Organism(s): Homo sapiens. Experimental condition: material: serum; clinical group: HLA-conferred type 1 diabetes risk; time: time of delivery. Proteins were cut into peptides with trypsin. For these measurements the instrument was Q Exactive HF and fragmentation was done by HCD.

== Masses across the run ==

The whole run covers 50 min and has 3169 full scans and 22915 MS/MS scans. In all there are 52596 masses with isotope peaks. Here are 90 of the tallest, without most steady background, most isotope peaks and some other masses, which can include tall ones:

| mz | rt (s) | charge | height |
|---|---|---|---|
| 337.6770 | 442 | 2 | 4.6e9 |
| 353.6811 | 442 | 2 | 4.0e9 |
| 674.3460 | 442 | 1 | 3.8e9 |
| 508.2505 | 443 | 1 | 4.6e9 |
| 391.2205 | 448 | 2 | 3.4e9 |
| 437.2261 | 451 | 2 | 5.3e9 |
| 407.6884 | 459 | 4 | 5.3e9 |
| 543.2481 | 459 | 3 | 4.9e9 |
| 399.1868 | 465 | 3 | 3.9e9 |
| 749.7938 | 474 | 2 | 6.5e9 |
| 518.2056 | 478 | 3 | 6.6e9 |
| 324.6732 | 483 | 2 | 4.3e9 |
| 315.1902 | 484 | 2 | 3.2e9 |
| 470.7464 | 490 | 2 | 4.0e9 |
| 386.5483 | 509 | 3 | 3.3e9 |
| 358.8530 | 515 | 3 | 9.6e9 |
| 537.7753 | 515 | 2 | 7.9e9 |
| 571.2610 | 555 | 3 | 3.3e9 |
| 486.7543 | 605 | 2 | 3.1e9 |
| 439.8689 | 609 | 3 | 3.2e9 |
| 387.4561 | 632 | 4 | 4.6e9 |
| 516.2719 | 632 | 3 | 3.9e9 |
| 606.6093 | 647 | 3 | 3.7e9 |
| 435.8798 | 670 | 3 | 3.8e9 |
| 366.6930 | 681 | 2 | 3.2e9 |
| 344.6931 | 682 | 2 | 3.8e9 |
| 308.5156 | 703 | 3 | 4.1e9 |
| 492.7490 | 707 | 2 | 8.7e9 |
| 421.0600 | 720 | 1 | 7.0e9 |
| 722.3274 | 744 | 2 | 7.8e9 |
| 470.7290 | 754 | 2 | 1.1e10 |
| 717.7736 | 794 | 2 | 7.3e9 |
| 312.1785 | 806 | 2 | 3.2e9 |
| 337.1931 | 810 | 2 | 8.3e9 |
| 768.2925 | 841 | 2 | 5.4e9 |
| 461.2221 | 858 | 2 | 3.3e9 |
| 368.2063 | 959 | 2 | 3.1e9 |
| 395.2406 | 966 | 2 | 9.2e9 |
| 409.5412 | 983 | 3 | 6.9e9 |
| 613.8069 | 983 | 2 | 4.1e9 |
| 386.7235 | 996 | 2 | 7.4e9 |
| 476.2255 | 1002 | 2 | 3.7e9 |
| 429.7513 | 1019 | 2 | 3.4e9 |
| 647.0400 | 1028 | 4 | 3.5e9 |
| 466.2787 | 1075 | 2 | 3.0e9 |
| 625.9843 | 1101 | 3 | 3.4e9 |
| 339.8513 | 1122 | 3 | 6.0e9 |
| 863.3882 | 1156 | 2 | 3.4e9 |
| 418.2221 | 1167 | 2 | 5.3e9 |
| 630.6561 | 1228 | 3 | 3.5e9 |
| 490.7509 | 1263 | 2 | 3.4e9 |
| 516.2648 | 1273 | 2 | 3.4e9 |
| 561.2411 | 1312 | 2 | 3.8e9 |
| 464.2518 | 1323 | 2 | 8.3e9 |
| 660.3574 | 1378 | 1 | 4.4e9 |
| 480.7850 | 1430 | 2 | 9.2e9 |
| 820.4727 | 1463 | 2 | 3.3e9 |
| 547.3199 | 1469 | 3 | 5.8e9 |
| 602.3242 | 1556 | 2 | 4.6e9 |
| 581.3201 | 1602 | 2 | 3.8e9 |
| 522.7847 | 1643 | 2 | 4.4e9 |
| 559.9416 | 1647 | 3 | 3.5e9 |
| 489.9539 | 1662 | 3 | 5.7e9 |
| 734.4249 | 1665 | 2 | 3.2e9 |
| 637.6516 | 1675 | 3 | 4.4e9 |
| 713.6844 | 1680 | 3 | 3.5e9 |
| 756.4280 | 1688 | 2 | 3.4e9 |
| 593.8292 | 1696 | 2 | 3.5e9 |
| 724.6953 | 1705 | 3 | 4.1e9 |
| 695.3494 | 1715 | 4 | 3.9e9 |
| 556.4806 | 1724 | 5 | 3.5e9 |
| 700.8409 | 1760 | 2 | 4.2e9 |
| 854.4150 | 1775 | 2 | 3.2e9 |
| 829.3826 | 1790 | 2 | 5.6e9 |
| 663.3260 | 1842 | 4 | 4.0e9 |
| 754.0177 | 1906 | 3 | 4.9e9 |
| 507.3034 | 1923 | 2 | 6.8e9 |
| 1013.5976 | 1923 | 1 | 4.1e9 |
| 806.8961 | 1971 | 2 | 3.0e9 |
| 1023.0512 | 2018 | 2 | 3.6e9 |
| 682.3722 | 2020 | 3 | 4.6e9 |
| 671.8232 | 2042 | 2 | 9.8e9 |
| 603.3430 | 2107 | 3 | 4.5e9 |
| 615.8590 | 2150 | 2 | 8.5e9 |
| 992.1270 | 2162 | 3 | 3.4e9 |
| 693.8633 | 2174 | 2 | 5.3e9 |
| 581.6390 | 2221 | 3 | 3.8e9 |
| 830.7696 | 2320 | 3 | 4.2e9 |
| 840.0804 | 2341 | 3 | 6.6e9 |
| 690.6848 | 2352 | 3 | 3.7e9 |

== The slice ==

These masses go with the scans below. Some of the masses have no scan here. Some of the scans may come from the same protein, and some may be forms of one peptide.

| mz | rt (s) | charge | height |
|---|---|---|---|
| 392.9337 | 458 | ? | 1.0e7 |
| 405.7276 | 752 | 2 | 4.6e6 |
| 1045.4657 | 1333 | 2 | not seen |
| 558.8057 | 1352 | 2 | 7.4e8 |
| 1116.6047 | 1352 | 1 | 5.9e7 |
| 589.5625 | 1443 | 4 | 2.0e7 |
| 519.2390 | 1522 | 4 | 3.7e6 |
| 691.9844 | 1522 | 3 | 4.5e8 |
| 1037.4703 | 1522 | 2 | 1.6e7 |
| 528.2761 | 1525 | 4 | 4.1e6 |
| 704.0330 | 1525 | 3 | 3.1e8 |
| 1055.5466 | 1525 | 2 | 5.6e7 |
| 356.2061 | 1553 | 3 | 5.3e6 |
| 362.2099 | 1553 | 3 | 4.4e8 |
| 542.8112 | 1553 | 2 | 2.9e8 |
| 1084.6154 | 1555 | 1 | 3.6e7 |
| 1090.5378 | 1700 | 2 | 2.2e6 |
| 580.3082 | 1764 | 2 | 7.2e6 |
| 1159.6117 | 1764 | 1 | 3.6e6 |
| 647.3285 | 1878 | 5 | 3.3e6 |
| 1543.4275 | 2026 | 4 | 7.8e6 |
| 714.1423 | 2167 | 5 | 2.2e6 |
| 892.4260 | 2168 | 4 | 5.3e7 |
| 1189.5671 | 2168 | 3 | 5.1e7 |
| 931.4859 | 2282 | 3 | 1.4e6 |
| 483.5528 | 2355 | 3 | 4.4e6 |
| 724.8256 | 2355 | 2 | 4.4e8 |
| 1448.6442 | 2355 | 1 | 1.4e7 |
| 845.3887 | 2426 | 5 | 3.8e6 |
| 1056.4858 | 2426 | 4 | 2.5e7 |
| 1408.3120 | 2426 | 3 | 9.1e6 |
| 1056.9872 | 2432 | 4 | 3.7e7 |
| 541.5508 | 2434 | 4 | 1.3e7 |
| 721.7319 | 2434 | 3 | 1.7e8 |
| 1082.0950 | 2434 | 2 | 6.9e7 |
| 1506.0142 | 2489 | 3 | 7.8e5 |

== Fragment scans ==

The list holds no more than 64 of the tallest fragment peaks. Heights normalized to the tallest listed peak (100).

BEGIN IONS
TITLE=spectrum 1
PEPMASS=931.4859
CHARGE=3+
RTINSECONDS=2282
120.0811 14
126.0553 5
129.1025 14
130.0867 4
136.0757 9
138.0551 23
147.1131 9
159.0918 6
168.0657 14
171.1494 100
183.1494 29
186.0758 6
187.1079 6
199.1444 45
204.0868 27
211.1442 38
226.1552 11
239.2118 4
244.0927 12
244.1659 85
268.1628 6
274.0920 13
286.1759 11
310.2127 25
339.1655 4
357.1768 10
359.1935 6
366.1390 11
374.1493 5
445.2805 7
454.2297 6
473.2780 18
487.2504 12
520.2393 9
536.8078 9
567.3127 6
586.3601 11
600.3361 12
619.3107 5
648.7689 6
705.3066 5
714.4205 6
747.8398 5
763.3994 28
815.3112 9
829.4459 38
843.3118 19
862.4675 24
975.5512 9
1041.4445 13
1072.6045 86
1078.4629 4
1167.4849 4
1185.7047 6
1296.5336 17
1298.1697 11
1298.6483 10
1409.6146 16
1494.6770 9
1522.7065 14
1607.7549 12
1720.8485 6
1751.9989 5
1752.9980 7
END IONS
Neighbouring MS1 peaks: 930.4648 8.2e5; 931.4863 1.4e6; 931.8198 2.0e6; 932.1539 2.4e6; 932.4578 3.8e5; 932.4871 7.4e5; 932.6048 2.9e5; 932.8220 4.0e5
Candidate: VVSMD[Dehydrated]ENFHPLNELIPLVYIQDPK [0.60] / VVSMDE[Dehydrated]NFHPLNELIPLVYIQDPK [0.20]
Protein: Alpha-2-macroglobulin (A2M, P01023)
Fragment assignments (best match): {"120.0811": "Imm-F", "129.1025": "y_1-H2O", "130.0867": "y_1-NH3", "136.0757": "Imm-Y", "147.1131": "y_1", "171.1494": "a_2", "183.1494": "int PL-CO", "187.1079": "int VS", "199.1444": "b_2", "211.1442": "int PL", "226.1552": "y_2-H2O", "244.0927": "int EN", "244.1659": "y_2", "268.1628": "b_3-H2O", "286.1759": "b_3", "310.2127": "int PLV", "339.1655": "int LNE-H2O", "357.1768": "int LNE", "359.1935": "y_3", "454.2297": "int PLNE", "473.2780": "int PLVY", "487.2504": "y_4", "520.2393": "int YIQD", "536.8078": "y_9^2", "567.3127": "int PLNEL", "586.3601": "int PLVYI", "600.3361": "y_5", "714.4205": "int PLVYIQ", "747.8398": "b_13^2", "763.3994": "y_6", "862.4675": "y_7", "975.5512": "y_8", "1041.4445": "b_9", "1072.6045": "y_9", "1494.6770": "b_13", "1607.7549": "b_14", "1720.8485": "b_15", "1751.9989": "y_15", "1752.9980": "y_15 M+1"}

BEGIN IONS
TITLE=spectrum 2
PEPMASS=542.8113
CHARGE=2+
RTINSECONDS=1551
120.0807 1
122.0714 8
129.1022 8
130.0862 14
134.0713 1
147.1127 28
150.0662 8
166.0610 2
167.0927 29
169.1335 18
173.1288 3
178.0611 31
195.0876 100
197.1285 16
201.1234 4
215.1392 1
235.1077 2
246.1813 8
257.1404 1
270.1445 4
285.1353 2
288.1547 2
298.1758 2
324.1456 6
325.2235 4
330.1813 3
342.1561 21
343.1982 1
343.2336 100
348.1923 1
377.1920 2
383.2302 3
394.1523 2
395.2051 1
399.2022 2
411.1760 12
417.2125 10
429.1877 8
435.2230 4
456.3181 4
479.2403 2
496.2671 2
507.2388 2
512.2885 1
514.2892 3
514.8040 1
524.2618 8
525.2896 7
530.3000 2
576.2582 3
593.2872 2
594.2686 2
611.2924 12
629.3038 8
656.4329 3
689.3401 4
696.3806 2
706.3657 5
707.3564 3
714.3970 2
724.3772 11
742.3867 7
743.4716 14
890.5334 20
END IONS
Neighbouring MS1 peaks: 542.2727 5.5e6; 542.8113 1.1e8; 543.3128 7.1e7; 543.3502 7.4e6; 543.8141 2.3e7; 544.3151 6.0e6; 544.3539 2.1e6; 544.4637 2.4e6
Candidate: GHFSISIPVK [0.99]
Protein: Alpha-2-macroglobulin (A2M, P01023)
Fragment assignments: {"120.0807": "Imm-F", "129.1022": "y_1-H2O", "130.0862": "y_1-NH3", "147.1127": "y_1", "167.0927": "a_2", "169.1335": "int PV-CO", "173.1288": "int SI-CO", "195.0876": "b_2", "197.1285": "int PV", "201.1234": "int SI", "235.1077": "int FS", "246.1813": "y_2", "257.1404": "int HF-CO", "270.1445": "int SIS-H2O", "285.1353": "int HF", "288.1547": "int SIS", "298.1758": "int SIP", "324.1456": "b_3-H2O", "325.2235": "y_3-H2O", "330.1813": "int FSI-H2O", "342.1561": "b_3", "343.2336": "y_3", "348.1923": "int FSI", "411.1760": "b_4-H2O", "429.1877": "b_4", "435.2230": "int FSIS", "456.3181": "y_4", "524.2618": "b_5-H2O", "611.2924": "b_6-H2O", "629.3038": "b_6", "656.4329": "y_6", "714.3970": "a_7", "724.3772": "b_7-H2O", "742.3867": "b_7", "743.4716": "y_7", "890.5334": "y_8"}

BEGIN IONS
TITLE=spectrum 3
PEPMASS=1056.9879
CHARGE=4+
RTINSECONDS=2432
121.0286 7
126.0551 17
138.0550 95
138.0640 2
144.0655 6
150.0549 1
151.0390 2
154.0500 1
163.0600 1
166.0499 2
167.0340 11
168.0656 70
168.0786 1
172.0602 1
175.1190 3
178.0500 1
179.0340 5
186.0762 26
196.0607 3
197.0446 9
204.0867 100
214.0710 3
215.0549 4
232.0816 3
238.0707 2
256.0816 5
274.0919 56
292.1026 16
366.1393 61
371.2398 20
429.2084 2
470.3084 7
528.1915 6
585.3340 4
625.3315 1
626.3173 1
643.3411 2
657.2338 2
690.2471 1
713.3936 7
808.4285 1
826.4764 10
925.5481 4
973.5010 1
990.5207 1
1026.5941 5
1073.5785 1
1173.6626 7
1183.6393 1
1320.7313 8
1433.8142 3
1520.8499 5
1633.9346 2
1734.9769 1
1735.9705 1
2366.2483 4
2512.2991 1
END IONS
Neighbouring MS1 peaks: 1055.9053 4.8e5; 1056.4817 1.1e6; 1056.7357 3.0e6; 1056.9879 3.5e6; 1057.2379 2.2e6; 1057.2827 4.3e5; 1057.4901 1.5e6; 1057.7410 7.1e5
Candidate: VSN[Glycan:HexNAc4Hex5Fuc1NeuAc1]QTLSLFFTVLQDVPVR picked at isotope +2 [0.90]
Protein: Alpha-2-macroglobulin (A2M, P01023)
Fragment assignments: {"138.0550": "HexNAc fragment oxonium", "144.0655": "HexNAc fragment oxonium", "168.0656": "HexNAc-2H2O oxonium", "175.1190": "y_1", "186.0762": "HexNAc-H2O oxonium", "204.0867": "HexNAc oxonium", "274.0919": "NeuAc-H2O oxonium", "292.1026": "NeuAc oxonium", "366.1393": "HexHexNAc oxonium", "371.2398": "y_3", "429.2084": "b_4", "470.3084": "y_4", "528.1915": "Hex2HexNAc oxonium", "585.3340": "y_5", "625.3315": "b_6-H2O", "626.3173": "b_6-NH3", "643.3411": "b_6", "657.2338": "HexHexNAcNeuAc oxonium", "713.3936": "y_6", "826.4764": "y_7", "925.5481": "y_8", "973.5010": "b_9-NH3", "990.5207": "b_9", "1026.5941": "y_9", "1173.6626": "y_10", "1183.6393": "Y1^2", "1320.7313": "y_11", "1433.8142": "y_12", "1520.8499": "y_13", "1633.9346": "y_14", "1734.9769": "y_15", "1735.9705": "y_15 M+1", "2366.2483": "Y1", "2512.2991": "Y1+Fuc"}

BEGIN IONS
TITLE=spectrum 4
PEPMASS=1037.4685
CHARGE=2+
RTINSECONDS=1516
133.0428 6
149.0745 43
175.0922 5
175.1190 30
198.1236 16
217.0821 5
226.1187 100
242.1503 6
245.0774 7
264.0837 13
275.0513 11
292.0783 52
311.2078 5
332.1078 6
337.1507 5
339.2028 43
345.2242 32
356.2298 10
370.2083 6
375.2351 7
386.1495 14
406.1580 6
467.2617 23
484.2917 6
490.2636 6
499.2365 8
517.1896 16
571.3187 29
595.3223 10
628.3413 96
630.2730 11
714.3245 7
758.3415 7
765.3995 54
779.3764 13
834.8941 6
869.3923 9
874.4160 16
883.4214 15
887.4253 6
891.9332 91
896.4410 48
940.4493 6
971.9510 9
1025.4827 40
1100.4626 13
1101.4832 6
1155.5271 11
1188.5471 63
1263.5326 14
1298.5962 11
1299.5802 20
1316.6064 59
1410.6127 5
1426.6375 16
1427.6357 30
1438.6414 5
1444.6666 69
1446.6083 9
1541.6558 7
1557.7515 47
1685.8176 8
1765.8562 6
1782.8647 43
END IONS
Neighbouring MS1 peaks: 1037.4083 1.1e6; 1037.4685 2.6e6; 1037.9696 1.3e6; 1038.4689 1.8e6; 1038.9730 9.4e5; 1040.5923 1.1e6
Candidate: MC[Carbamidomethyl]PQLQQYEMHGPEGLR [0.99]
Protein: Alpha-2-macroglobulin (A2M, P01023)
Fragment assignments: {"133.0428": "Imm-C(cam)", "175.1190": "y_1", "198.1236": "int PQ-CO", "226.1187": "int PQ", "242.1503": "int QL", "264.0837": "a_2", "292.0783": "b_2", "339.2028": "int PQL", "345.2242": "y_3", "370.2083": "int QLQ", "386.1495": "int C[Carbamidomethyl]PQ", "467.2617": "int PQLQ", "499.2365": "int C[Carbamidomethyl]PQL", "517.1896": "b_4", "571.3187": "y_5", "595.3223": "int PQLQQ", "628.3413": "y_6", "630.2730": "b_5", "714.3245": "y_12-NH3^2", "765.3995": "y_7", "779.3764": "y_13^2", "834.8941": "y_14-NH3^2", "883.4214": "y_15-NH3^2", "891.9332": "y_15^2", "896.4410": "y_8", "971.9510": "y_16^2", "1025.4827": "y_9", "1188.5471": "y_10", "1298.5962": "y_11-H2O", "1299.5802": "y_11-NH3", "1316.6064": "y_11", "1427.6357": "y_12-NH3", "1444.6666": "y_12", "1446.6083": "b_11", "1557.7515": "y_13", "1685.8176": "y_14", "1782.8647": "y_15"}

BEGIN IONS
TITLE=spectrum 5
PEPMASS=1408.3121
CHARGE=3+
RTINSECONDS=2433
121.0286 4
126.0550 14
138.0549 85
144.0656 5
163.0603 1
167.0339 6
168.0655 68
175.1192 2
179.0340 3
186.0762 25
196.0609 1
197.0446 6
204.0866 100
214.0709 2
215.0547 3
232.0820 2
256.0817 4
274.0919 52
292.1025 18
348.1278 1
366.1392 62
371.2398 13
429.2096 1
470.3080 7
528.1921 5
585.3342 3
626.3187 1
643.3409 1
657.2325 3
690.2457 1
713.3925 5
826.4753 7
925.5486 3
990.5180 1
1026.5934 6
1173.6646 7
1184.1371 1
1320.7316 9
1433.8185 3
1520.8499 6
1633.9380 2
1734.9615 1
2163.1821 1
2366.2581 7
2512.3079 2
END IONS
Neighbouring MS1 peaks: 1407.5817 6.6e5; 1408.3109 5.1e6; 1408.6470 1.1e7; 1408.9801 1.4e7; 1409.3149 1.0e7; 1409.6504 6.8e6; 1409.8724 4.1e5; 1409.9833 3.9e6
Candidate: VSN[Glycan:HexNAc4Hex5Fuc1NeuAc1]QTLSLFFTVLQDVPVR [0.90]
Protein: Alpha-2-macroglobulin (A2M, P01023)
Fragment assignments: {"138.0549": "HexNAc fragment oxonium", "144.0656": "HexNAc fragment oxonium", "168.0655": "HexNAc-2H2O oxonium", "175.1192": "y_1", "186.0762": "HexNAc-H2O oxonium", "204.0866": "HexNAc oxonium", "274.0919": "NeuAc-H2O oxonium", "292.1025": "NeuAc oxonium", "366.1392": "HexHexNAc oxonium", "371.2398": "y_3", "429.2096": "b_4", "470.3080": "y_4", "528.1921": "Hex2HexNAc oxonium", "585.3342": "y_5", "626.3187": "b_6-NH3", "643.3409": "b_6", "657.2325": "HexHexNAcNeuAc oxonium", "713.3925": "y_6", "826.4753": "y_7", "925.5486": "y_8", "990.5180": "b_9", "1026.5934": "y_9", "1173.6646": "y_10", "1320.7316": "y_11", "1433.8185": "y_12", "1520.8499": "y_13", "1633.9380": "y_14", "1734.9615": "y_15", "2163.1821": "Y0", "2366.2581": "Y1", "2512.3079": "Y1+Fuc"}

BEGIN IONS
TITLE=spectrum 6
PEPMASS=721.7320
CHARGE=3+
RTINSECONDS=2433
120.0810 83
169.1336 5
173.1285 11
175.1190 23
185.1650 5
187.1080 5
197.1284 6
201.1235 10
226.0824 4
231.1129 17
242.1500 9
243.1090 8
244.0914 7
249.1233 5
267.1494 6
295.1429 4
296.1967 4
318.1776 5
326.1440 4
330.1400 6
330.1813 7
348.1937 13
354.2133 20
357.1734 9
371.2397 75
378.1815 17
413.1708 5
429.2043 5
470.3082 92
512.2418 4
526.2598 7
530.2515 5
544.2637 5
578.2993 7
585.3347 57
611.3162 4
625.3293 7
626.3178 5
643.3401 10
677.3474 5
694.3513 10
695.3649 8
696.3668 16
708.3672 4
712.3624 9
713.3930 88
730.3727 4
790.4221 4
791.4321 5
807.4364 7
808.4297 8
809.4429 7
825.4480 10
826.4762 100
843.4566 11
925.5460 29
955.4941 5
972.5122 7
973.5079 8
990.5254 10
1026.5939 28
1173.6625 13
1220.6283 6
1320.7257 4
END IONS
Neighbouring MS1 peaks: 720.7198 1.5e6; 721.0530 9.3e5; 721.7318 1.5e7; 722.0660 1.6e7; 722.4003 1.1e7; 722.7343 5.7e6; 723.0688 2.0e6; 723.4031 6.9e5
Candidate: VSNQTLSLFFTVLQDVPVR [0.99]
Protein: Alpha-2-macroglobulin (A2M, P01023)
Fragment assignments: {"120.0810": "Imm-F", "169.1336": "int VP-CO", "173.1285": "int LS-CO", "175.1190": "y_1", "187.1080": "b_2", "197.1284": "int VP", "201.1235": "int LS", "231.1129": "int FT-H2O", "242.1500": "int LQ", "243.1090": "int NQ", "244.0914": "int QD", "249.1233": "int FT", "267.1494": "int FF-CO", "295.1429": "int FF", "296.1967": "int VPV", "330.1400": "int SNQ", "348.1937": "y_6-H2O^2", "354.2133": "y_3-NH3", "371.2397": "y_3", "429.2043": "b_4", "470.3082": "y_4", "512.2418": "b_5-H2O", "530.2515": "b_5", "585.3347": "y_5", "625.3293": "b_6-H2O", "626.3178": "b_6-NH3", "643.3401": "b_6", "696.3668": "y_6-NH3", "712.3624": "b_7-H2O", "713.3930": "y_6", "730.3727": "b_7", "825.4480": "b_8-H2O", "826.4762": "y_7", "843.4566": "b_8", "925.5460": "y_8", "972.5122": "b_9-H2O", "973.5079": "b_9-H2O M+1", "990.5254": "b_9", "1026.5939": "y_9", "1173.6625": "y_10", "1220.6283": "b_11-H2O", "1320.7257": "y_11"}

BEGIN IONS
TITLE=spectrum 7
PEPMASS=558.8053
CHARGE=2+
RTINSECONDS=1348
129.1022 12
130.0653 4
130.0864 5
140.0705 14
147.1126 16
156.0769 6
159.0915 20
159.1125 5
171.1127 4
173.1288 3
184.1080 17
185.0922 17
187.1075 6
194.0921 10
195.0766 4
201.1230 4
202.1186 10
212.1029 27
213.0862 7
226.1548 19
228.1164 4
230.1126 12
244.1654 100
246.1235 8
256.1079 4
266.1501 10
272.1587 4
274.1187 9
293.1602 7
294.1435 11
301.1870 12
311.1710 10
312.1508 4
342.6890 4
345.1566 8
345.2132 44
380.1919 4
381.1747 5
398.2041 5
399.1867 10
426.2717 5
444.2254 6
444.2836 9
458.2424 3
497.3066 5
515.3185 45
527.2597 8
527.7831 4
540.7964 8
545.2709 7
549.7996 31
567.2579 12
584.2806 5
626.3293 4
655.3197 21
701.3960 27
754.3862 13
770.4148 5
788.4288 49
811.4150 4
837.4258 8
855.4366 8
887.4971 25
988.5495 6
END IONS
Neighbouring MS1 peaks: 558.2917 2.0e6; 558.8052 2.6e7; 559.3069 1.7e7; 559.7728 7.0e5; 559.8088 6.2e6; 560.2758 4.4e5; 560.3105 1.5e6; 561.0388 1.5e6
Candidate: QTVSWAVTPK [0.99]
Protein: Alpha-2-macroglobulin (A2M, P01023)
Fragment assignments: {"129.1022": "y_1-H2O", "130.0864": "y_1-NH3", "147.1126": "y_1", "159.0915": "Imm-W", "159.1125": "int VS-CO", "171.1127": "int AV", "173.1288": "int TV-CO", "187.1075": "int VS", "201.1230": "int TV", "202.1186": "a_2", "212.1029": "b_2-H2O", "213.0862": "b_2-NH3", "226.1548": "y_2-H2O", "230.1126": "b_2", "244.1654": "y_2", "246.1235": "int SW-CO", "256.1079": "int SW-H2O", "272.1587": "int AVT", "274.1187": "int SW", "301.1870": "a_3", "311.1710": "b_3-H2O", "342.6890": "y_6-NH3^2", "345.1566": "int SWA", "345.2132": "y_3", "398.2041": "b_4-H2O", "399.1867": "b_4-NH3", "426.2717": "y_4-H2O", "444.2254": "int VSWA", "444.2836": "y_4", "458.2424": "int WAVT", "497.3066": "y_5-H2O", "515.3185": "y_5", "549.7996": "precursor-H2O^2", "584.2806": "b_5-H2O", "655.3197": "b_6-H2O", "701.3960": "y_6", "754.3862": "b_7-H2O", "770.4148": "y_7-H2O", "788.4288": "y_7", "855.4366": "b_8-H2O", "887.4971": "y_8", "988.5495": "y_9"}

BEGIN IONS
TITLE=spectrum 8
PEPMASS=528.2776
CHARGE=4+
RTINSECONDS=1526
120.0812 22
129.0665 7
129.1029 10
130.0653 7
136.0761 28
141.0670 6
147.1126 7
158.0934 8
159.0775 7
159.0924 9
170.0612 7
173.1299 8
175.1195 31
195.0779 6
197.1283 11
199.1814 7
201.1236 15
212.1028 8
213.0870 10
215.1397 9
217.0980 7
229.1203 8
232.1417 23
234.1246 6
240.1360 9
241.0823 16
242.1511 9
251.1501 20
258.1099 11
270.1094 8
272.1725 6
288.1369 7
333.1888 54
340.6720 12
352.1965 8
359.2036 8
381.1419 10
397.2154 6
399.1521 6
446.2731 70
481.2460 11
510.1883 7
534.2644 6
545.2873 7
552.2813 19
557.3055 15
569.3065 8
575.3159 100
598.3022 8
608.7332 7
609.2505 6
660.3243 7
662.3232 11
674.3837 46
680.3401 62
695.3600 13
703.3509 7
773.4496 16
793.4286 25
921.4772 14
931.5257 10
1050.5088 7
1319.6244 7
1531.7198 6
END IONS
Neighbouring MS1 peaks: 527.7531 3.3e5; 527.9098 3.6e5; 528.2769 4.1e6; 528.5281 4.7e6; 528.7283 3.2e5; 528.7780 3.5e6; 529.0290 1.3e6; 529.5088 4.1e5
Candidate: LHTEAQIQEEGTVVELTGR [0.90]
Protein: Alpha-2-macroglobulin (A2M, P01023)
Fragment assignments: {"141.0670": "int GT-H2O", "158.0934": "y_1-NH3", "159.0775": "int GT", "173.1299": "int TV-CO", "175.1195": "y_1", "197.1283": "int LT-H2O", "201.1236": "int TV", "215.1397": "int LT", "229.1203": "int VE", "232.1417": "y_2", "242.1511": "int QI", "251.1501": "b_2", "258.1099": "int QE", "333.1888": "y_3", "340.6720": "b_6^2", "352.1965": "b_3", "397.2154": "b_7^2", "446.2731": "y_4", "481.2460": "b_4", "534.2644": "b_5-H2O", "552.2813": "b_5", "557.3055": "y_5-H2O", "575.3159": "y_5", "660.3243": "b_12-H2O^2", "662.3232": "b_6-H2O", "674.3837": "y_6", "680.3401": "b_6", "773.4496": "y_7", "793.4286": "b_7", "921.4772": "b_8", "931.5257": "y_9", "1050.5088": "b_9", "1319.6244": "b_12-H2O"}

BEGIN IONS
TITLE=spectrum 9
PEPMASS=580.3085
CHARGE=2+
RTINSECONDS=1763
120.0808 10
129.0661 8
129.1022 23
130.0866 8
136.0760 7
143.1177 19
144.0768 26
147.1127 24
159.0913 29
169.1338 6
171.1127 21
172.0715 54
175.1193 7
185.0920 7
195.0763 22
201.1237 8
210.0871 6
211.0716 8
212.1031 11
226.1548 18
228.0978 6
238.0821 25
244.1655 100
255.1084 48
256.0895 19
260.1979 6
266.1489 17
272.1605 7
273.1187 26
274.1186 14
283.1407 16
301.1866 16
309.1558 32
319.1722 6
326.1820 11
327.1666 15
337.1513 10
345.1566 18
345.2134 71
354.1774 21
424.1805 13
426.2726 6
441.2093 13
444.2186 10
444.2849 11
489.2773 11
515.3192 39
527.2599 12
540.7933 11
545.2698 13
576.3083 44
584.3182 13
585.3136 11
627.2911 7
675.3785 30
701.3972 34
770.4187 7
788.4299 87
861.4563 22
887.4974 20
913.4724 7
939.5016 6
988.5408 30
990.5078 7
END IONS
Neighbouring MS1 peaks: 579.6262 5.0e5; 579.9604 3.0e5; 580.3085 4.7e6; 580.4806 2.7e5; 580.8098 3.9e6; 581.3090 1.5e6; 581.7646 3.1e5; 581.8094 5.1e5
Compared with scan 7, the neutral mass is about 43.01 Da heavier. Recurring here: that scan's y_2, y_3, y_4, y_5, y_6, y_7, y_8 and y_9. Shifted by that mass: scan 7's b_2 to 273.1187.
Candidate: [Carbamyl]-QTVSWAVTPK [0.90]
Protein: Alpha-2-macroglobulin (A2M, P01023)
Fragment assignments: {"129.1022": "y_1-H2O", "130.0866": "y_1-NH3", "143.1177": "int AV-CO", "144.0768": "a_1", "147.1127": "y_1", "159.0913": "Imm-W", "171.1127": "int AV", "172.0715": "b_1", "201.1237": "int TV", "226.1548": "y_2-H2O", "244.1655": "y_2", "255.1084": "b_2-H2O", "256.0895": "b_2-NH3", "272.1605": "int AVT", "273.1187": "b_2", "274.1186": "int SW", "345.1566": "int SWA", "345.2134": "y_3", "354.1774": "b_3-H2O", "426.2726": "y_4-H2O", "441.2093": "b_4-H2O", "444.2849": "y_4", "515.3192": "y_5", "627.2911": "b_5-H2O", "701.3972": "y_6", "770.4187": "y_7-H2O", "788.4299": "y_7", "887.4974": "y_8", "988.5408": "y_9"}

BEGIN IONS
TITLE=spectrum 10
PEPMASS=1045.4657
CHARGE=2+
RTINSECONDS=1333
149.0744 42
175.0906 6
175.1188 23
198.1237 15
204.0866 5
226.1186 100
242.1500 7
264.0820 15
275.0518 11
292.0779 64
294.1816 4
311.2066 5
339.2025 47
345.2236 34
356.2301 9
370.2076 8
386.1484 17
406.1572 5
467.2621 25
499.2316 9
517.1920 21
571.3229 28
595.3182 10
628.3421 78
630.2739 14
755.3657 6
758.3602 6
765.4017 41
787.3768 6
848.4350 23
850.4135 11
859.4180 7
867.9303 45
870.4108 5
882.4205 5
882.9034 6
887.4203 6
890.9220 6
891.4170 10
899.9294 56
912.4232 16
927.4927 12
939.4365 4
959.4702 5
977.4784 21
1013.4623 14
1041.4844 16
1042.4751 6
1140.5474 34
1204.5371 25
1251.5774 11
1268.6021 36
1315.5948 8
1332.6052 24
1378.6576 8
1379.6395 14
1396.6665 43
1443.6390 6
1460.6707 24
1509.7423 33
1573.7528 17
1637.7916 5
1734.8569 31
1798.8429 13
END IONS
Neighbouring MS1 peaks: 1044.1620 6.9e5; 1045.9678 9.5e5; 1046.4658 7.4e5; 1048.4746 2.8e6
Against scan 4, the neutral mass is about 15.99 Da heavier. Shared peaks include scan 4's b_2, b_4, b_5, y_1, y_3, y_5, y_6 and y_7. Moved by the same mass: that scan's y_8 to 912.4232, y_9 to 1041.4844, y_10 to 1204.5371, y_11 to 1332.6052, y_12 to 1460.6707.
Candidate: MC[Carbamidomethyl]PQLQQYEM[Oxidation]HGPEGLR [0.99]
Protein: Alpha-2-macroglobulin (A2M, P01023)
Fragment assignments: {"175.1188": "y_1", "198.1237": "int PQ-CO", "226.1186": "int PQ", "242.1500": "int QL", "264.0820": "a_2", "292.0779": "b_2", "339.2025": "int PQL", "345.2236": "y_3", "370.2076": "int QLQ", "386.1484": "int C[Carbamidomethyl]PQ", "467.2621": "int PQLQ", "499.2316": "int C[Carbamidomethyl]PQL", "517.1920": "b_4", "571.3229": "y_5", "595.3182": "int PQLQQ", "628.3421": "y_6", "630.2739": "b_5", "765.4017": "y_7", "787.3768": "y_13^2", "848.4350": "y_8-CH4SO", "867.9303": "y_15-CH4SO^2", "890.9220": "y_15-H2O^2", "891.4170": "y_15-NH3^2", "899.9294": "y_15^2", "912.4232": "y_8", "977.4784": "y_9-CH4SO", "1013.4623": "precursor-CH4SO^2", "1041.4844": "y_9", "1140.5474": "y_10-CH4SO", "1204.5371": "y_10", "1268.6021": "y_11-CH4SO", "1315.5948": "y_11-NH3", "1332.6052": "y_11", "1396.6665": "y_12-CH4SO", "1443.6390": "y_12-NH3", "1460.6707": "y_12", "1509.7423": "y_13-CH4SO", "1573.7528": "y_13", "1734.8569": "y_15-CH4SO", "1798.8429": "y_15"}

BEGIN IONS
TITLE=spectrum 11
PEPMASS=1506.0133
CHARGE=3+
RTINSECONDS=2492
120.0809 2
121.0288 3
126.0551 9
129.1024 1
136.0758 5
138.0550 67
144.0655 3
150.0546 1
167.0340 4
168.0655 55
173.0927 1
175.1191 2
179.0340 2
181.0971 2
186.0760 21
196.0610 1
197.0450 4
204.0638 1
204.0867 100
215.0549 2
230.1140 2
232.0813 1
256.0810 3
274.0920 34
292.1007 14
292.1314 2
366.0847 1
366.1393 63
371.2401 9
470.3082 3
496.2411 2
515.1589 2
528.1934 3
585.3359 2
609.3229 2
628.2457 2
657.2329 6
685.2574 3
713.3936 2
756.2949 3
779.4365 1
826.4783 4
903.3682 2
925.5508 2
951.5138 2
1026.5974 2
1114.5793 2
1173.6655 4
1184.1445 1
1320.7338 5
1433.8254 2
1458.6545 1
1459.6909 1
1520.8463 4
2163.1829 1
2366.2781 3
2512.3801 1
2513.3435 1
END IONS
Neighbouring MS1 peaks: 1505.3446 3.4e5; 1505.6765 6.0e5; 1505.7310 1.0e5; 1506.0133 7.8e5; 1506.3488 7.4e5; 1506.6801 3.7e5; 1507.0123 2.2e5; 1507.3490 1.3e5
Candidate: VSNQTLSLFFTVLQDVPVR, glycosylated (about 2353 Da of glycan, composition uncertain) [0.90]
Protein: Alpha-2-macroglobulin (A2M, P01023)
Fragment assignments: {"120.0809": "Imm-F", "138.0550": "HexNAc fragment oxonium", "144.0655": "HexNAc fragment oxonium", "168.0655": "HexNAc-2H2O oxonium", "175.1191": "y_1", "186.0760": "HexNAc-H2O oxonium", "204.0867": "HexNAc oxonium", "230.1140": "int QT", "366.1393": "HexHexNAc oxonium", "371.2401": "y_3", "470.3082": "y_4", "528.1934": "Hex2HexNAc oxonium", "585.3359": "y_5", "713.3936": "y_6", "826.4783": "y_7", "925.5508": "y_8", "1026.5974": "y_9", "1173.6655": "y_10", "1320.7338": "y_11", "1433.8254": "y_12", "1520.8463": "y_13", "2163.1829": "Y0", "2366.2781": "Y1"}

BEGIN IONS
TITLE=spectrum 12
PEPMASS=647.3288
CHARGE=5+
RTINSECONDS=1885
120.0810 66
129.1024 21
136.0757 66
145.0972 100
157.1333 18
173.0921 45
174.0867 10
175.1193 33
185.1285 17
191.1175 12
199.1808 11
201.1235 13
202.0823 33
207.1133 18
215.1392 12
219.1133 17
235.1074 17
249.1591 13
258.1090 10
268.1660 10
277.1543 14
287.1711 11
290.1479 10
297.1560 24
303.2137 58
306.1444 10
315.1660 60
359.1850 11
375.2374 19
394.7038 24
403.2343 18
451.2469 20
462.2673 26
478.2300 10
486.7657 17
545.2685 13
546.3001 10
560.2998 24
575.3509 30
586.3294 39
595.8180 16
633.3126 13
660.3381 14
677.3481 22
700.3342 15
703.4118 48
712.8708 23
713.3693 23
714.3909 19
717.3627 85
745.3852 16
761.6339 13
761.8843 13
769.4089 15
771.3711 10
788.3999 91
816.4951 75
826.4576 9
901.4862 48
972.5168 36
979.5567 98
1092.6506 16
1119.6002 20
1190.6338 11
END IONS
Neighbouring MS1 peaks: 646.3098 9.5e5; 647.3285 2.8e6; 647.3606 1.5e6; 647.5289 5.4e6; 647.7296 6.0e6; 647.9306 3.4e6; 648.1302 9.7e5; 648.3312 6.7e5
Candidate: TAQEGDHGSHVYTKALLAYAFALAGNQDKR [0.90]
Protein: Alpha-2-macroglobulin (A2M, P01023)
Fragment assignments: {"120.0810": "Imm-F", "136.0757": "Imm-Y", "145.0972": "a_2", "157.1333": "int AL-CO", "173.0921": "b_2", "175.1193": "y_1", "185.1285": "int AL", "191.1175": "int AF-CO", "207.1133": "int AY-CO", "219.1133": "int AF", "235.1074": "int AY", "258.1090": "int QE", "290.1479": "int AFA", "303.2137": "y_2", "306.1444": "int AYA", "359.1850": "y_6^2", "394.7038": "y_7^2", "403.2343": "int AFAL", "451.2469": "y_8^2", "486.7657": "y_9^2", "546.3001": "y_4", "560.2998": "y_10^2", "595.8180": "y_11^2", "660.3381": "y_5", "677.3481": "y_12^2", "700.3342": "y_6-NH3", "712.8708": "y_13^2", "713.3693": "y_13^2 M+1", "717.3627": "y_6", "769.4089": "y_14^2", "771.3711": "y_7-NH3", "788.3999": "y_7", "901.4862": "y_8", "972.5168": "y_9", "1119.6002": "y_10", "1190.6338": "y_11"}

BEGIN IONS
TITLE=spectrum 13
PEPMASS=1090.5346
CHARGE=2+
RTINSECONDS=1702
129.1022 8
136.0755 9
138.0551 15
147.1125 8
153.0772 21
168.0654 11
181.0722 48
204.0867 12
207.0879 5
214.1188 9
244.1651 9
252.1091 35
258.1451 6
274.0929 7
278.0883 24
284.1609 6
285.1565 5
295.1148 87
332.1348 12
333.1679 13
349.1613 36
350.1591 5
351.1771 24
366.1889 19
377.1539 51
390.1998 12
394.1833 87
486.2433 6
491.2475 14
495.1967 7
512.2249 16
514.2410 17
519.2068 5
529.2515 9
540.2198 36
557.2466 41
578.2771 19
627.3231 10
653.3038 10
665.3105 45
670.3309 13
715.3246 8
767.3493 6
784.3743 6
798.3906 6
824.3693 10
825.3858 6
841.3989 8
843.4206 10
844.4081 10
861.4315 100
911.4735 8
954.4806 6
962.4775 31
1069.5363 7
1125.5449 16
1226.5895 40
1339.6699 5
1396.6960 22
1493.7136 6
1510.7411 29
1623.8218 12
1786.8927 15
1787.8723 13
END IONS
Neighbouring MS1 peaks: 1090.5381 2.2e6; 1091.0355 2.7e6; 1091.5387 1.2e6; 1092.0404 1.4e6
Candidate: [Carbamyl]-HNVYINGITYTPVSSTNEK [0.90]
Protein: Alpha-2-macroglobulin (A2M, P01023)
Fragment assignments: {"129.1022": "y_1-H2O", "136.0755": "Imm-Y", "147.1125": "y_1", "153.0772": "a_1", "181.0722": "b_1", "214.1188": "int NV", "258.1451": "y_2-H2O", "278.0883": "b_2-NH3", "284.1609": "int PVS", "285.1565": "int ING", "295.1148": "b_2", "366.1889": "a_3", "377.1539": "b_3-NH3", "390.1998": "y_3", "394.1833": "b_3", "491.2475": "y_4", "529.2515": "a_4", "540.2198": "b_4-NH3", "557.2466": "b_4", "578.2771": "y_5", "653.3038": "b_5-NH3", "665.3105": "y_6", "670.3309": "b_5", "767.3493": "b_6-NH3", "784.3743": "b_6", "824.3693": "b_7-NH3", "841.3989": "b_7", "843.4206": "y_8-H2O", "844.4081": "y_8-NH3", "861.4315": "y_8", "954.4806": "b_8", "962.4775": "y_9", "1125.5449": "y_10", "1226.5895": "y_11", "1339.6699": "y_12", "1396.6960": "y_13", "1493.7136": "y_14-NH3", "1510.7411": "y_14", "1623.8218": "y_15", "1786.8927": "y_16"}

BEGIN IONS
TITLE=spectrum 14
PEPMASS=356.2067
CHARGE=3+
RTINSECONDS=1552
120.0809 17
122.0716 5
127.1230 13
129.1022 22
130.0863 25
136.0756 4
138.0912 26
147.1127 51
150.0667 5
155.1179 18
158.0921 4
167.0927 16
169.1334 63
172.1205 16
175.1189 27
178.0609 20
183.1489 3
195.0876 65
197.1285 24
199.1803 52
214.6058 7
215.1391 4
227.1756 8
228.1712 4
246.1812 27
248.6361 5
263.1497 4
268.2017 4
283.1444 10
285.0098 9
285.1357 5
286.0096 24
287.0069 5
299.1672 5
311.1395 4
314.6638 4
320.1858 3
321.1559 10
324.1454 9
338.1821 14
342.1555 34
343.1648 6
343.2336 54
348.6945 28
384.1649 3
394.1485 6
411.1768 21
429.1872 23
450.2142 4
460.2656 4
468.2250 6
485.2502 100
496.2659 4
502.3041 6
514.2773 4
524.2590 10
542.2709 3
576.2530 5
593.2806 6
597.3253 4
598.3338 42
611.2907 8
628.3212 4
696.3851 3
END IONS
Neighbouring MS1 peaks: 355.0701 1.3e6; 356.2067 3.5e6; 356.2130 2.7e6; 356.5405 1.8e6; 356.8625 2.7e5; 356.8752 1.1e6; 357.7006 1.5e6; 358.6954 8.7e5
Candidate: not identified

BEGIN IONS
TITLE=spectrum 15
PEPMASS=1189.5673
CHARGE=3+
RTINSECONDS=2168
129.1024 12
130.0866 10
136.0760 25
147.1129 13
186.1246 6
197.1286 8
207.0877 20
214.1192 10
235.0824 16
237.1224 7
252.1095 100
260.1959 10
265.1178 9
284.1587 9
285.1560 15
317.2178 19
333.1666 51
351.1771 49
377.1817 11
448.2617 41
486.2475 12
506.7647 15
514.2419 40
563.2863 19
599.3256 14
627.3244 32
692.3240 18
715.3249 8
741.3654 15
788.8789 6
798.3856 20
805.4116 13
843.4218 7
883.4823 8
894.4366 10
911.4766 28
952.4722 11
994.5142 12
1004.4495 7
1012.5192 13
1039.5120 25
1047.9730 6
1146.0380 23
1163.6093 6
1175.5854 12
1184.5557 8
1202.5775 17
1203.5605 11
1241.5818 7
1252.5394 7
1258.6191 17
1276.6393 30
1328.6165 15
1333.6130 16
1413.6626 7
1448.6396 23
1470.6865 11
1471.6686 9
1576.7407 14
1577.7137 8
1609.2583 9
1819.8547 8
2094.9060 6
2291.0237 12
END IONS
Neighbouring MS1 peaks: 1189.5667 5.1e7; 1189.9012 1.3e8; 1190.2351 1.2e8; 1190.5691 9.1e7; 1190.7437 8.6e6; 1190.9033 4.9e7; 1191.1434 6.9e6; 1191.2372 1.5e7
Candidate: HNVYINGITYTPVSSTNEKDMYSFLEDMGLK [0.99]
Protein: Alpha-2-macroglobulin (A2M, P01023)
Fragment assignments: {"129.1024": "y_1-H2O", "130.0866": "y_1-NH3", "136.0760": "Imm-Y", "147.1129": "y_1", "186.1246": "int NV-CO", "197.1286": "int PV", "214.1192": "int NV", "235.0824": "b_2-NH3", "237.1224": "int TY-CO", "252.1095": "b_2", "260.1959": "y_2", "265.1178": "int TY", "284.1587": "int PVS", "285.1560": "int ING", "317.2178": "y_3", "333.1666": "b_3-H2O", "351.1771": "b_3", "377.1817": "int NVY", "448.2617": "y_4", "486.2475": "a_4", "506.7647": "b_9^2", "514.2419": "b_4", "563.2863": "y_5", "599.3256": "a_5", "627.3244": "b_5", "692.3240": "y_6", "741.3654": "b_6", "788.8789": "y_13^2", "798.3856": "b_7", "805.4116": "y_7", "883.4823": "a_8", "894.4366": "b_8-NH3", "911.4766": "b_8", "952.4722": "y_8", "994.5142": "b_9-H2O", "1004.4495": "y_17^2", "1012.5192": "b_9", "1039.5120": "y_9", "1047.9730": "y_18^2", "1146.0380": "y_20^2", "1175.5854": "b_10", "1184.5557": "y_10-H2O", "1202.5775": "y_10", "1258.6191": "b_11-H2O", "1276.6393": "b_11", "1328.6165": "y_23^2", "1333.6130": "y_11", "1413.6626": "y_25^2", "1448.6396": "y_12", "1470.6865": "y_26^2", "1576.7407": "y_13", "2094.9060": "y_18", "2291.0237": "y_20"}

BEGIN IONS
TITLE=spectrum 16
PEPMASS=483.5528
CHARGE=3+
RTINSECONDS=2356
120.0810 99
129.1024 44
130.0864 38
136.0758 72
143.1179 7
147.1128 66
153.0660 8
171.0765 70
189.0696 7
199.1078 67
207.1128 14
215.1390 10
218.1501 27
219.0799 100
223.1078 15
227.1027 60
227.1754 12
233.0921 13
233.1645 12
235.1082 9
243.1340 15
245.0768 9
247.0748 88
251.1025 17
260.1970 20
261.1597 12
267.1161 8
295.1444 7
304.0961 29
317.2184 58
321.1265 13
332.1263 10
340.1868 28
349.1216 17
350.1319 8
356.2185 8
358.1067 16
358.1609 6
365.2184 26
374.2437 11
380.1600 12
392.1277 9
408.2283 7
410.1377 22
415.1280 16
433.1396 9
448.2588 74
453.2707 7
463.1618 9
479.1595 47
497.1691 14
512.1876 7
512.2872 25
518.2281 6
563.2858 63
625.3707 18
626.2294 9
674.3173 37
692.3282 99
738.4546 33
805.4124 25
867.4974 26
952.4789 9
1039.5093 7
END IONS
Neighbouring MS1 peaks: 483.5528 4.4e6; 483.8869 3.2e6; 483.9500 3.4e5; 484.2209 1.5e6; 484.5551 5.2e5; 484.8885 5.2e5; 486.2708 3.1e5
Relative to scan 15, the neutral mass is about 2118.04 Da lighter. Recurring here: scan 15's y_2, y_3, y_4, y_5, y_6, y_7, y_8 and y_9.
Candidate: DMYSFLEDMGLK [0.99]
Protein: Alpha-2-macroglobulin (A2M, P01023)
Fragment assignments: {"120.0810": "Imm-F", "129.1024": "y_1-H2O", "130.0864": "y_1-NH3", "136.0758": "Imm-Y", "147.1128": "y_1", "189.0696": "int MG", "207.1128": "int SF-CO", "215.1390": "int LE-CO", "219.0799": "a_2", "223.1078": "int YS-CO", "233.0921": "int YS-H2O", "233.1645": "int FL-CO", "235.1082": "int SF", "243.1340": "int LE", "245.0768": "int ED", "247.0748": "b_2", "251.1025": "int YS", "260.1970": "y_2", "261.1597": "int FL", "304.0961": "int DMG", "317.2184": "y_3", "358.1609": "int LED", "392.1277": "b_3-H2O", "410.1377": "b_3", "433.1396": "int EDMG", "448.2588": "y_4", "479.1595": "b_4-H2O", "497.1691": "b_4", "563.2858": "y_5", "626.2294": "b_5-H2O", "674.3173": "y_6-H2O", "692.3282": "y_6", "805.4124": "y_7", "952.4789": "y_8", "1039.5093": "y_9"}

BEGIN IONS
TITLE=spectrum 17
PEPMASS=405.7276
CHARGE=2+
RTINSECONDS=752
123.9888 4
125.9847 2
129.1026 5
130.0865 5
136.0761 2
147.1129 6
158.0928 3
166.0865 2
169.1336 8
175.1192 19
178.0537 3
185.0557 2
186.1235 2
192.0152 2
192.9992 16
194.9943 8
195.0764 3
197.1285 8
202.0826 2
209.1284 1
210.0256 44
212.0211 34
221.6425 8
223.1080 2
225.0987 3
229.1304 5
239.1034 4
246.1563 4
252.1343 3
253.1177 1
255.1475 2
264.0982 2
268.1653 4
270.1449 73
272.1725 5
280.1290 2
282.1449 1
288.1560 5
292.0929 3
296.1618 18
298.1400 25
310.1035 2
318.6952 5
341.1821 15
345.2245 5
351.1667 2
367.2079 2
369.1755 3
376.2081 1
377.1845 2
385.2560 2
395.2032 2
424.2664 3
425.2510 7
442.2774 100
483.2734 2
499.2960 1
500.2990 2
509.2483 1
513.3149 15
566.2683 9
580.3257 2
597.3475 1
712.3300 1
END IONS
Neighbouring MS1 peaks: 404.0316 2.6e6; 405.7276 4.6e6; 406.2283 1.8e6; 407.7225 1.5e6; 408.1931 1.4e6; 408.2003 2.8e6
Candidate: SD[Dehydrated]IAPVAR [0.65] / S[Dehydrated]DIAPVAR [0.25]
Protein: Alpha-2-macroglobulin (A2M, P01023)
Fragment assignments (best match): {"158.0928": "y_1-NH3", "169.1336": "int PV-CO", "175.1192": "y_1", "185.0557": "b_2", "197.1285": "int PV", "221.6425": "y_4^2", "229.1304": "y_2-NH3", "246.1563": "y_2", "268.1653": "int APV", "270.1449": "a_3", "280.1290": "b_3-H2O", "282.1449": "int D[Dehydrated]IA", "298.1400": "b_3", "341.1821": "a_4", "345.2245": "y_3", "351.1667": "b_4-H2O", "369.1755": "b_4", "424.2664": "y_4-H2O", "425.2510": "y_4-NH3", "442.2774": "y_4", "513.3149": "y_5"}

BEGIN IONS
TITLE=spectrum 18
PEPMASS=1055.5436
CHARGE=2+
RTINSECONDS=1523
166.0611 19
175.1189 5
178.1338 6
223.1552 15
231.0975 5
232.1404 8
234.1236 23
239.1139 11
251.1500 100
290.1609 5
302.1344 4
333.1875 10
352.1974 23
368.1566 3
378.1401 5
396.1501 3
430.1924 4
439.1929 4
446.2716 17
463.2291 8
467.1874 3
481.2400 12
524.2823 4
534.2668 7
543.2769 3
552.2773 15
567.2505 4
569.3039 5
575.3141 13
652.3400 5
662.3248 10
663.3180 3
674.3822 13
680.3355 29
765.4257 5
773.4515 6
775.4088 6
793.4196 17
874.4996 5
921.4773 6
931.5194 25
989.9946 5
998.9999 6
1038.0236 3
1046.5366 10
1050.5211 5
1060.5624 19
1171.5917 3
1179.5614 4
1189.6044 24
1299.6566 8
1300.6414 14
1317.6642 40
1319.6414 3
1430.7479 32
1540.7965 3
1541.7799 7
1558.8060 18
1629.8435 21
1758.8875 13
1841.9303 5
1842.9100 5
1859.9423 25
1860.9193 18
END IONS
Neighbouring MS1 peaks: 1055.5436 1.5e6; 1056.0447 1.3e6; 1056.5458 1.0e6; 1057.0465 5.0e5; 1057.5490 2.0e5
Same neutral mass as scan 8, at another charge and at about the same time. Shared peaks include scan 8's y_1, y_2, y_3, y_4, y_5, y_6, y_7 and y_9.
Candidate: LHTEAQIQEEGTVVELTGR [0.99]
Protein: Alpha-2-macroglobulin (A2M, P01023)
Fragment assignments: {"175.1189": "y_1", "223.1552": "a_2", "231.0975": "int TE", "232.1404": "y_2", "239.1139": "int HT", "251.1500": "b_2", "302.1344": "int TEA", "333.1875": "y_3", "352.1974": "b_3", "368.1566": "int HTE", "430.1924": "int TEAQ", "439.1929": "int HTEA", "446.2716": "y_4", "463.2291": "b_4-H2O", "481.2400": "b_4", "524.2823": "a_5", "534.2668": "b_5-H2O", "552.2773": "b_5", "575.3141": "y_5", "652.3400": "a_6", "662.3248": "b_6-H2O", "674.3822": "y_6", "680.3355": "b_6", "765.4257": "a_7", "773.4515": "y_7", "775.4088": "b_7-H2O", "793.4196": "b_7", "874.4996": "y_8", "921.4773": "b_8", "931.5194": "y_9", "989.9946": "y_18-H2O^2", "998.9999": "y_18^2", "1046.5366": "precursor-H2O^2", "1050.5211": "b_9", "1060.5624": "y_10", "1171.5917": "y_11-H2O", "1179.5614": "b_10", "1189.6044": "y_11", "1299.6566": "y_12-H2O", "1300.6414": "y_12-NH3", "1317.6642": "y_12", "1430.7479": "y_13", "1540.7965": "y_14-H2O", "1541.7799": "y_14-NH3", "1558.8060": "y_14", "1629.8435": "y_15", "1758.8875": "y_16", "1841.9303": "y_17-H2O", "1842.9100": "y_17-NH3", "1859.9423": "y_17", "1860.9193": "b_17-H2O"}

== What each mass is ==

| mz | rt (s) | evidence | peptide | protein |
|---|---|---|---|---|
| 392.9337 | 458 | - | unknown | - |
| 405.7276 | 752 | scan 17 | SD[Dehydrated]IAPVAR (site uncertain) | A2M |
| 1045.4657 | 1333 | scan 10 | MC[Carbamidomethyl]PQLQQYEM[Oxidation]HGPEGLR | A2M |
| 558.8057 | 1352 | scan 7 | QTVSWAVTPK | A2M |
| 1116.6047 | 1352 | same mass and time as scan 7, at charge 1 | QTVSWAVTPK | A2M |
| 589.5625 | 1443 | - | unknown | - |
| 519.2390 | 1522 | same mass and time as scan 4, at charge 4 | MC[Carbamidomethyl]PQLQQYEMHGPEGLR | A2M |
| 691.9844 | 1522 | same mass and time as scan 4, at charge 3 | MC[Carbamidomethyl]PQLQQYEMHGPEGLR | A2M |
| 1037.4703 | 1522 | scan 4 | MC[Carbamidomethyl]PQLQQYEMHGPEGLR | A2M |
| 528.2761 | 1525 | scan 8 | LHTEAQIQEEGTVVELTGR | A2M |
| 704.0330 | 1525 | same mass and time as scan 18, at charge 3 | LHTEAQIQEEGTVVELTGR | A2M |
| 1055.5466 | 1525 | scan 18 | LHTEAQIQEEGTVVELTGR | A2M |
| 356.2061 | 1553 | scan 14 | unknown | - |
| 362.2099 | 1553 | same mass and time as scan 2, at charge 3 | GHFSISIPVK | A2M |
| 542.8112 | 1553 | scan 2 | GHFSISIPVK | A2M |
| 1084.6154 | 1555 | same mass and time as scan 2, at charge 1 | GHFSISIPVK | A2M |
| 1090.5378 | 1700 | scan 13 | [Carbamyl]-HNVYINGITYTPVSSTNEK | A2M |
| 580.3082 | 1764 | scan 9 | [Carbamyl]-QTVSWAVTPK | A2M |
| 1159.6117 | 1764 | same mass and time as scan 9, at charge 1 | [Carbamyl]-QTVSWAVTPK | A2M |
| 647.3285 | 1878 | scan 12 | TAQEGDHGSHVYTKALLAYAFALAGNQDKR | A2M |
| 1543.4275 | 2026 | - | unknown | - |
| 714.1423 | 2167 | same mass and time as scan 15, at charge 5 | HNVYINGITYTPVSSTNEKDMYSFLEDMGLK | A2M |
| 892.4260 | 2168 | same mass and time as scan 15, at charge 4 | HNVYINGITYTPVSSTNEKDMYSFLEDMGLK | A2M |
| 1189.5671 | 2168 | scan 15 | HNVYINGITYTPVSSTNEKDMYSFLEDMGLK | A2M |
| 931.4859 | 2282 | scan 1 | VVSMD[Dehydrated]ENFHPLNELIPLVYIQDPK (site uncertain) | A2M |
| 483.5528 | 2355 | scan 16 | DMYSFLEDMGLK | A2M |
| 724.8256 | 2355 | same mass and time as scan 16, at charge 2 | DMYSFLEDMGLK | A2M |
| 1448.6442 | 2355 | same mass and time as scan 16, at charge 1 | DMYSFLEDMGLK | A2M |
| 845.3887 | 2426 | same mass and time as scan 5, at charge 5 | VSN[Glycan:HexNAc4Hex5Fuc1NeuAc1]QTLSLFFTVLQDVPVR | A2M |
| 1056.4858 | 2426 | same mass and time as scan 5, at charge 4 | VSN[Glycan:HexNAc4Hex5Fuc1NeuAc1]QTLSLFFTVLQDVPVR | A2M |
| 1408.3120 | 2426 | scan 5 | VSN[Glycan:HexNAc4Hex5Fuc1NeuAc1]QTLSLFFTVLQDVPVR | A2M |
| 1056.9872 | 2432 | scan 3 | VSN[Glycan:HexNAc4Hex5Fuc1NeuAc1]QTLSLFFTVLQDVPVR picked at isotope +2 | A2M |
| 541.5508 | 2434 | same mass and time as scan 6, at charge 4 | VSNQTLSLFFTVLQDVPVR | A2M |
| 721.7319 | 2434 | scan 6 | VSNQTLSLFFTVLQDVPVR | A2M |
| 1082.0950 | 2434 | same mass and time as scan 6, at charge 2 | VSNQTLSLFFTVLQDVPVR | A2M |
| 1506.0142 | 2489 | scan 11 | VSNQTLSLFFTVLQDVPVR with an N-glycan of about 2353 Da, composition not settled | A2M |

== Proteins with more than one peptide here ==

- Scans 1, 2, 3, 4, 5, 6, 7, 8, 9, 10, 11, 12, 13, 15, 16, 17 and 18: 11 peptides of Alpha-2-macroglobulin (A2M, P01023). These scans cover residues 148-171, 320-338, 522-539, 646-676, 688-704, 854-863, 1134-1163 and 1422-1440 of its 1474 residues.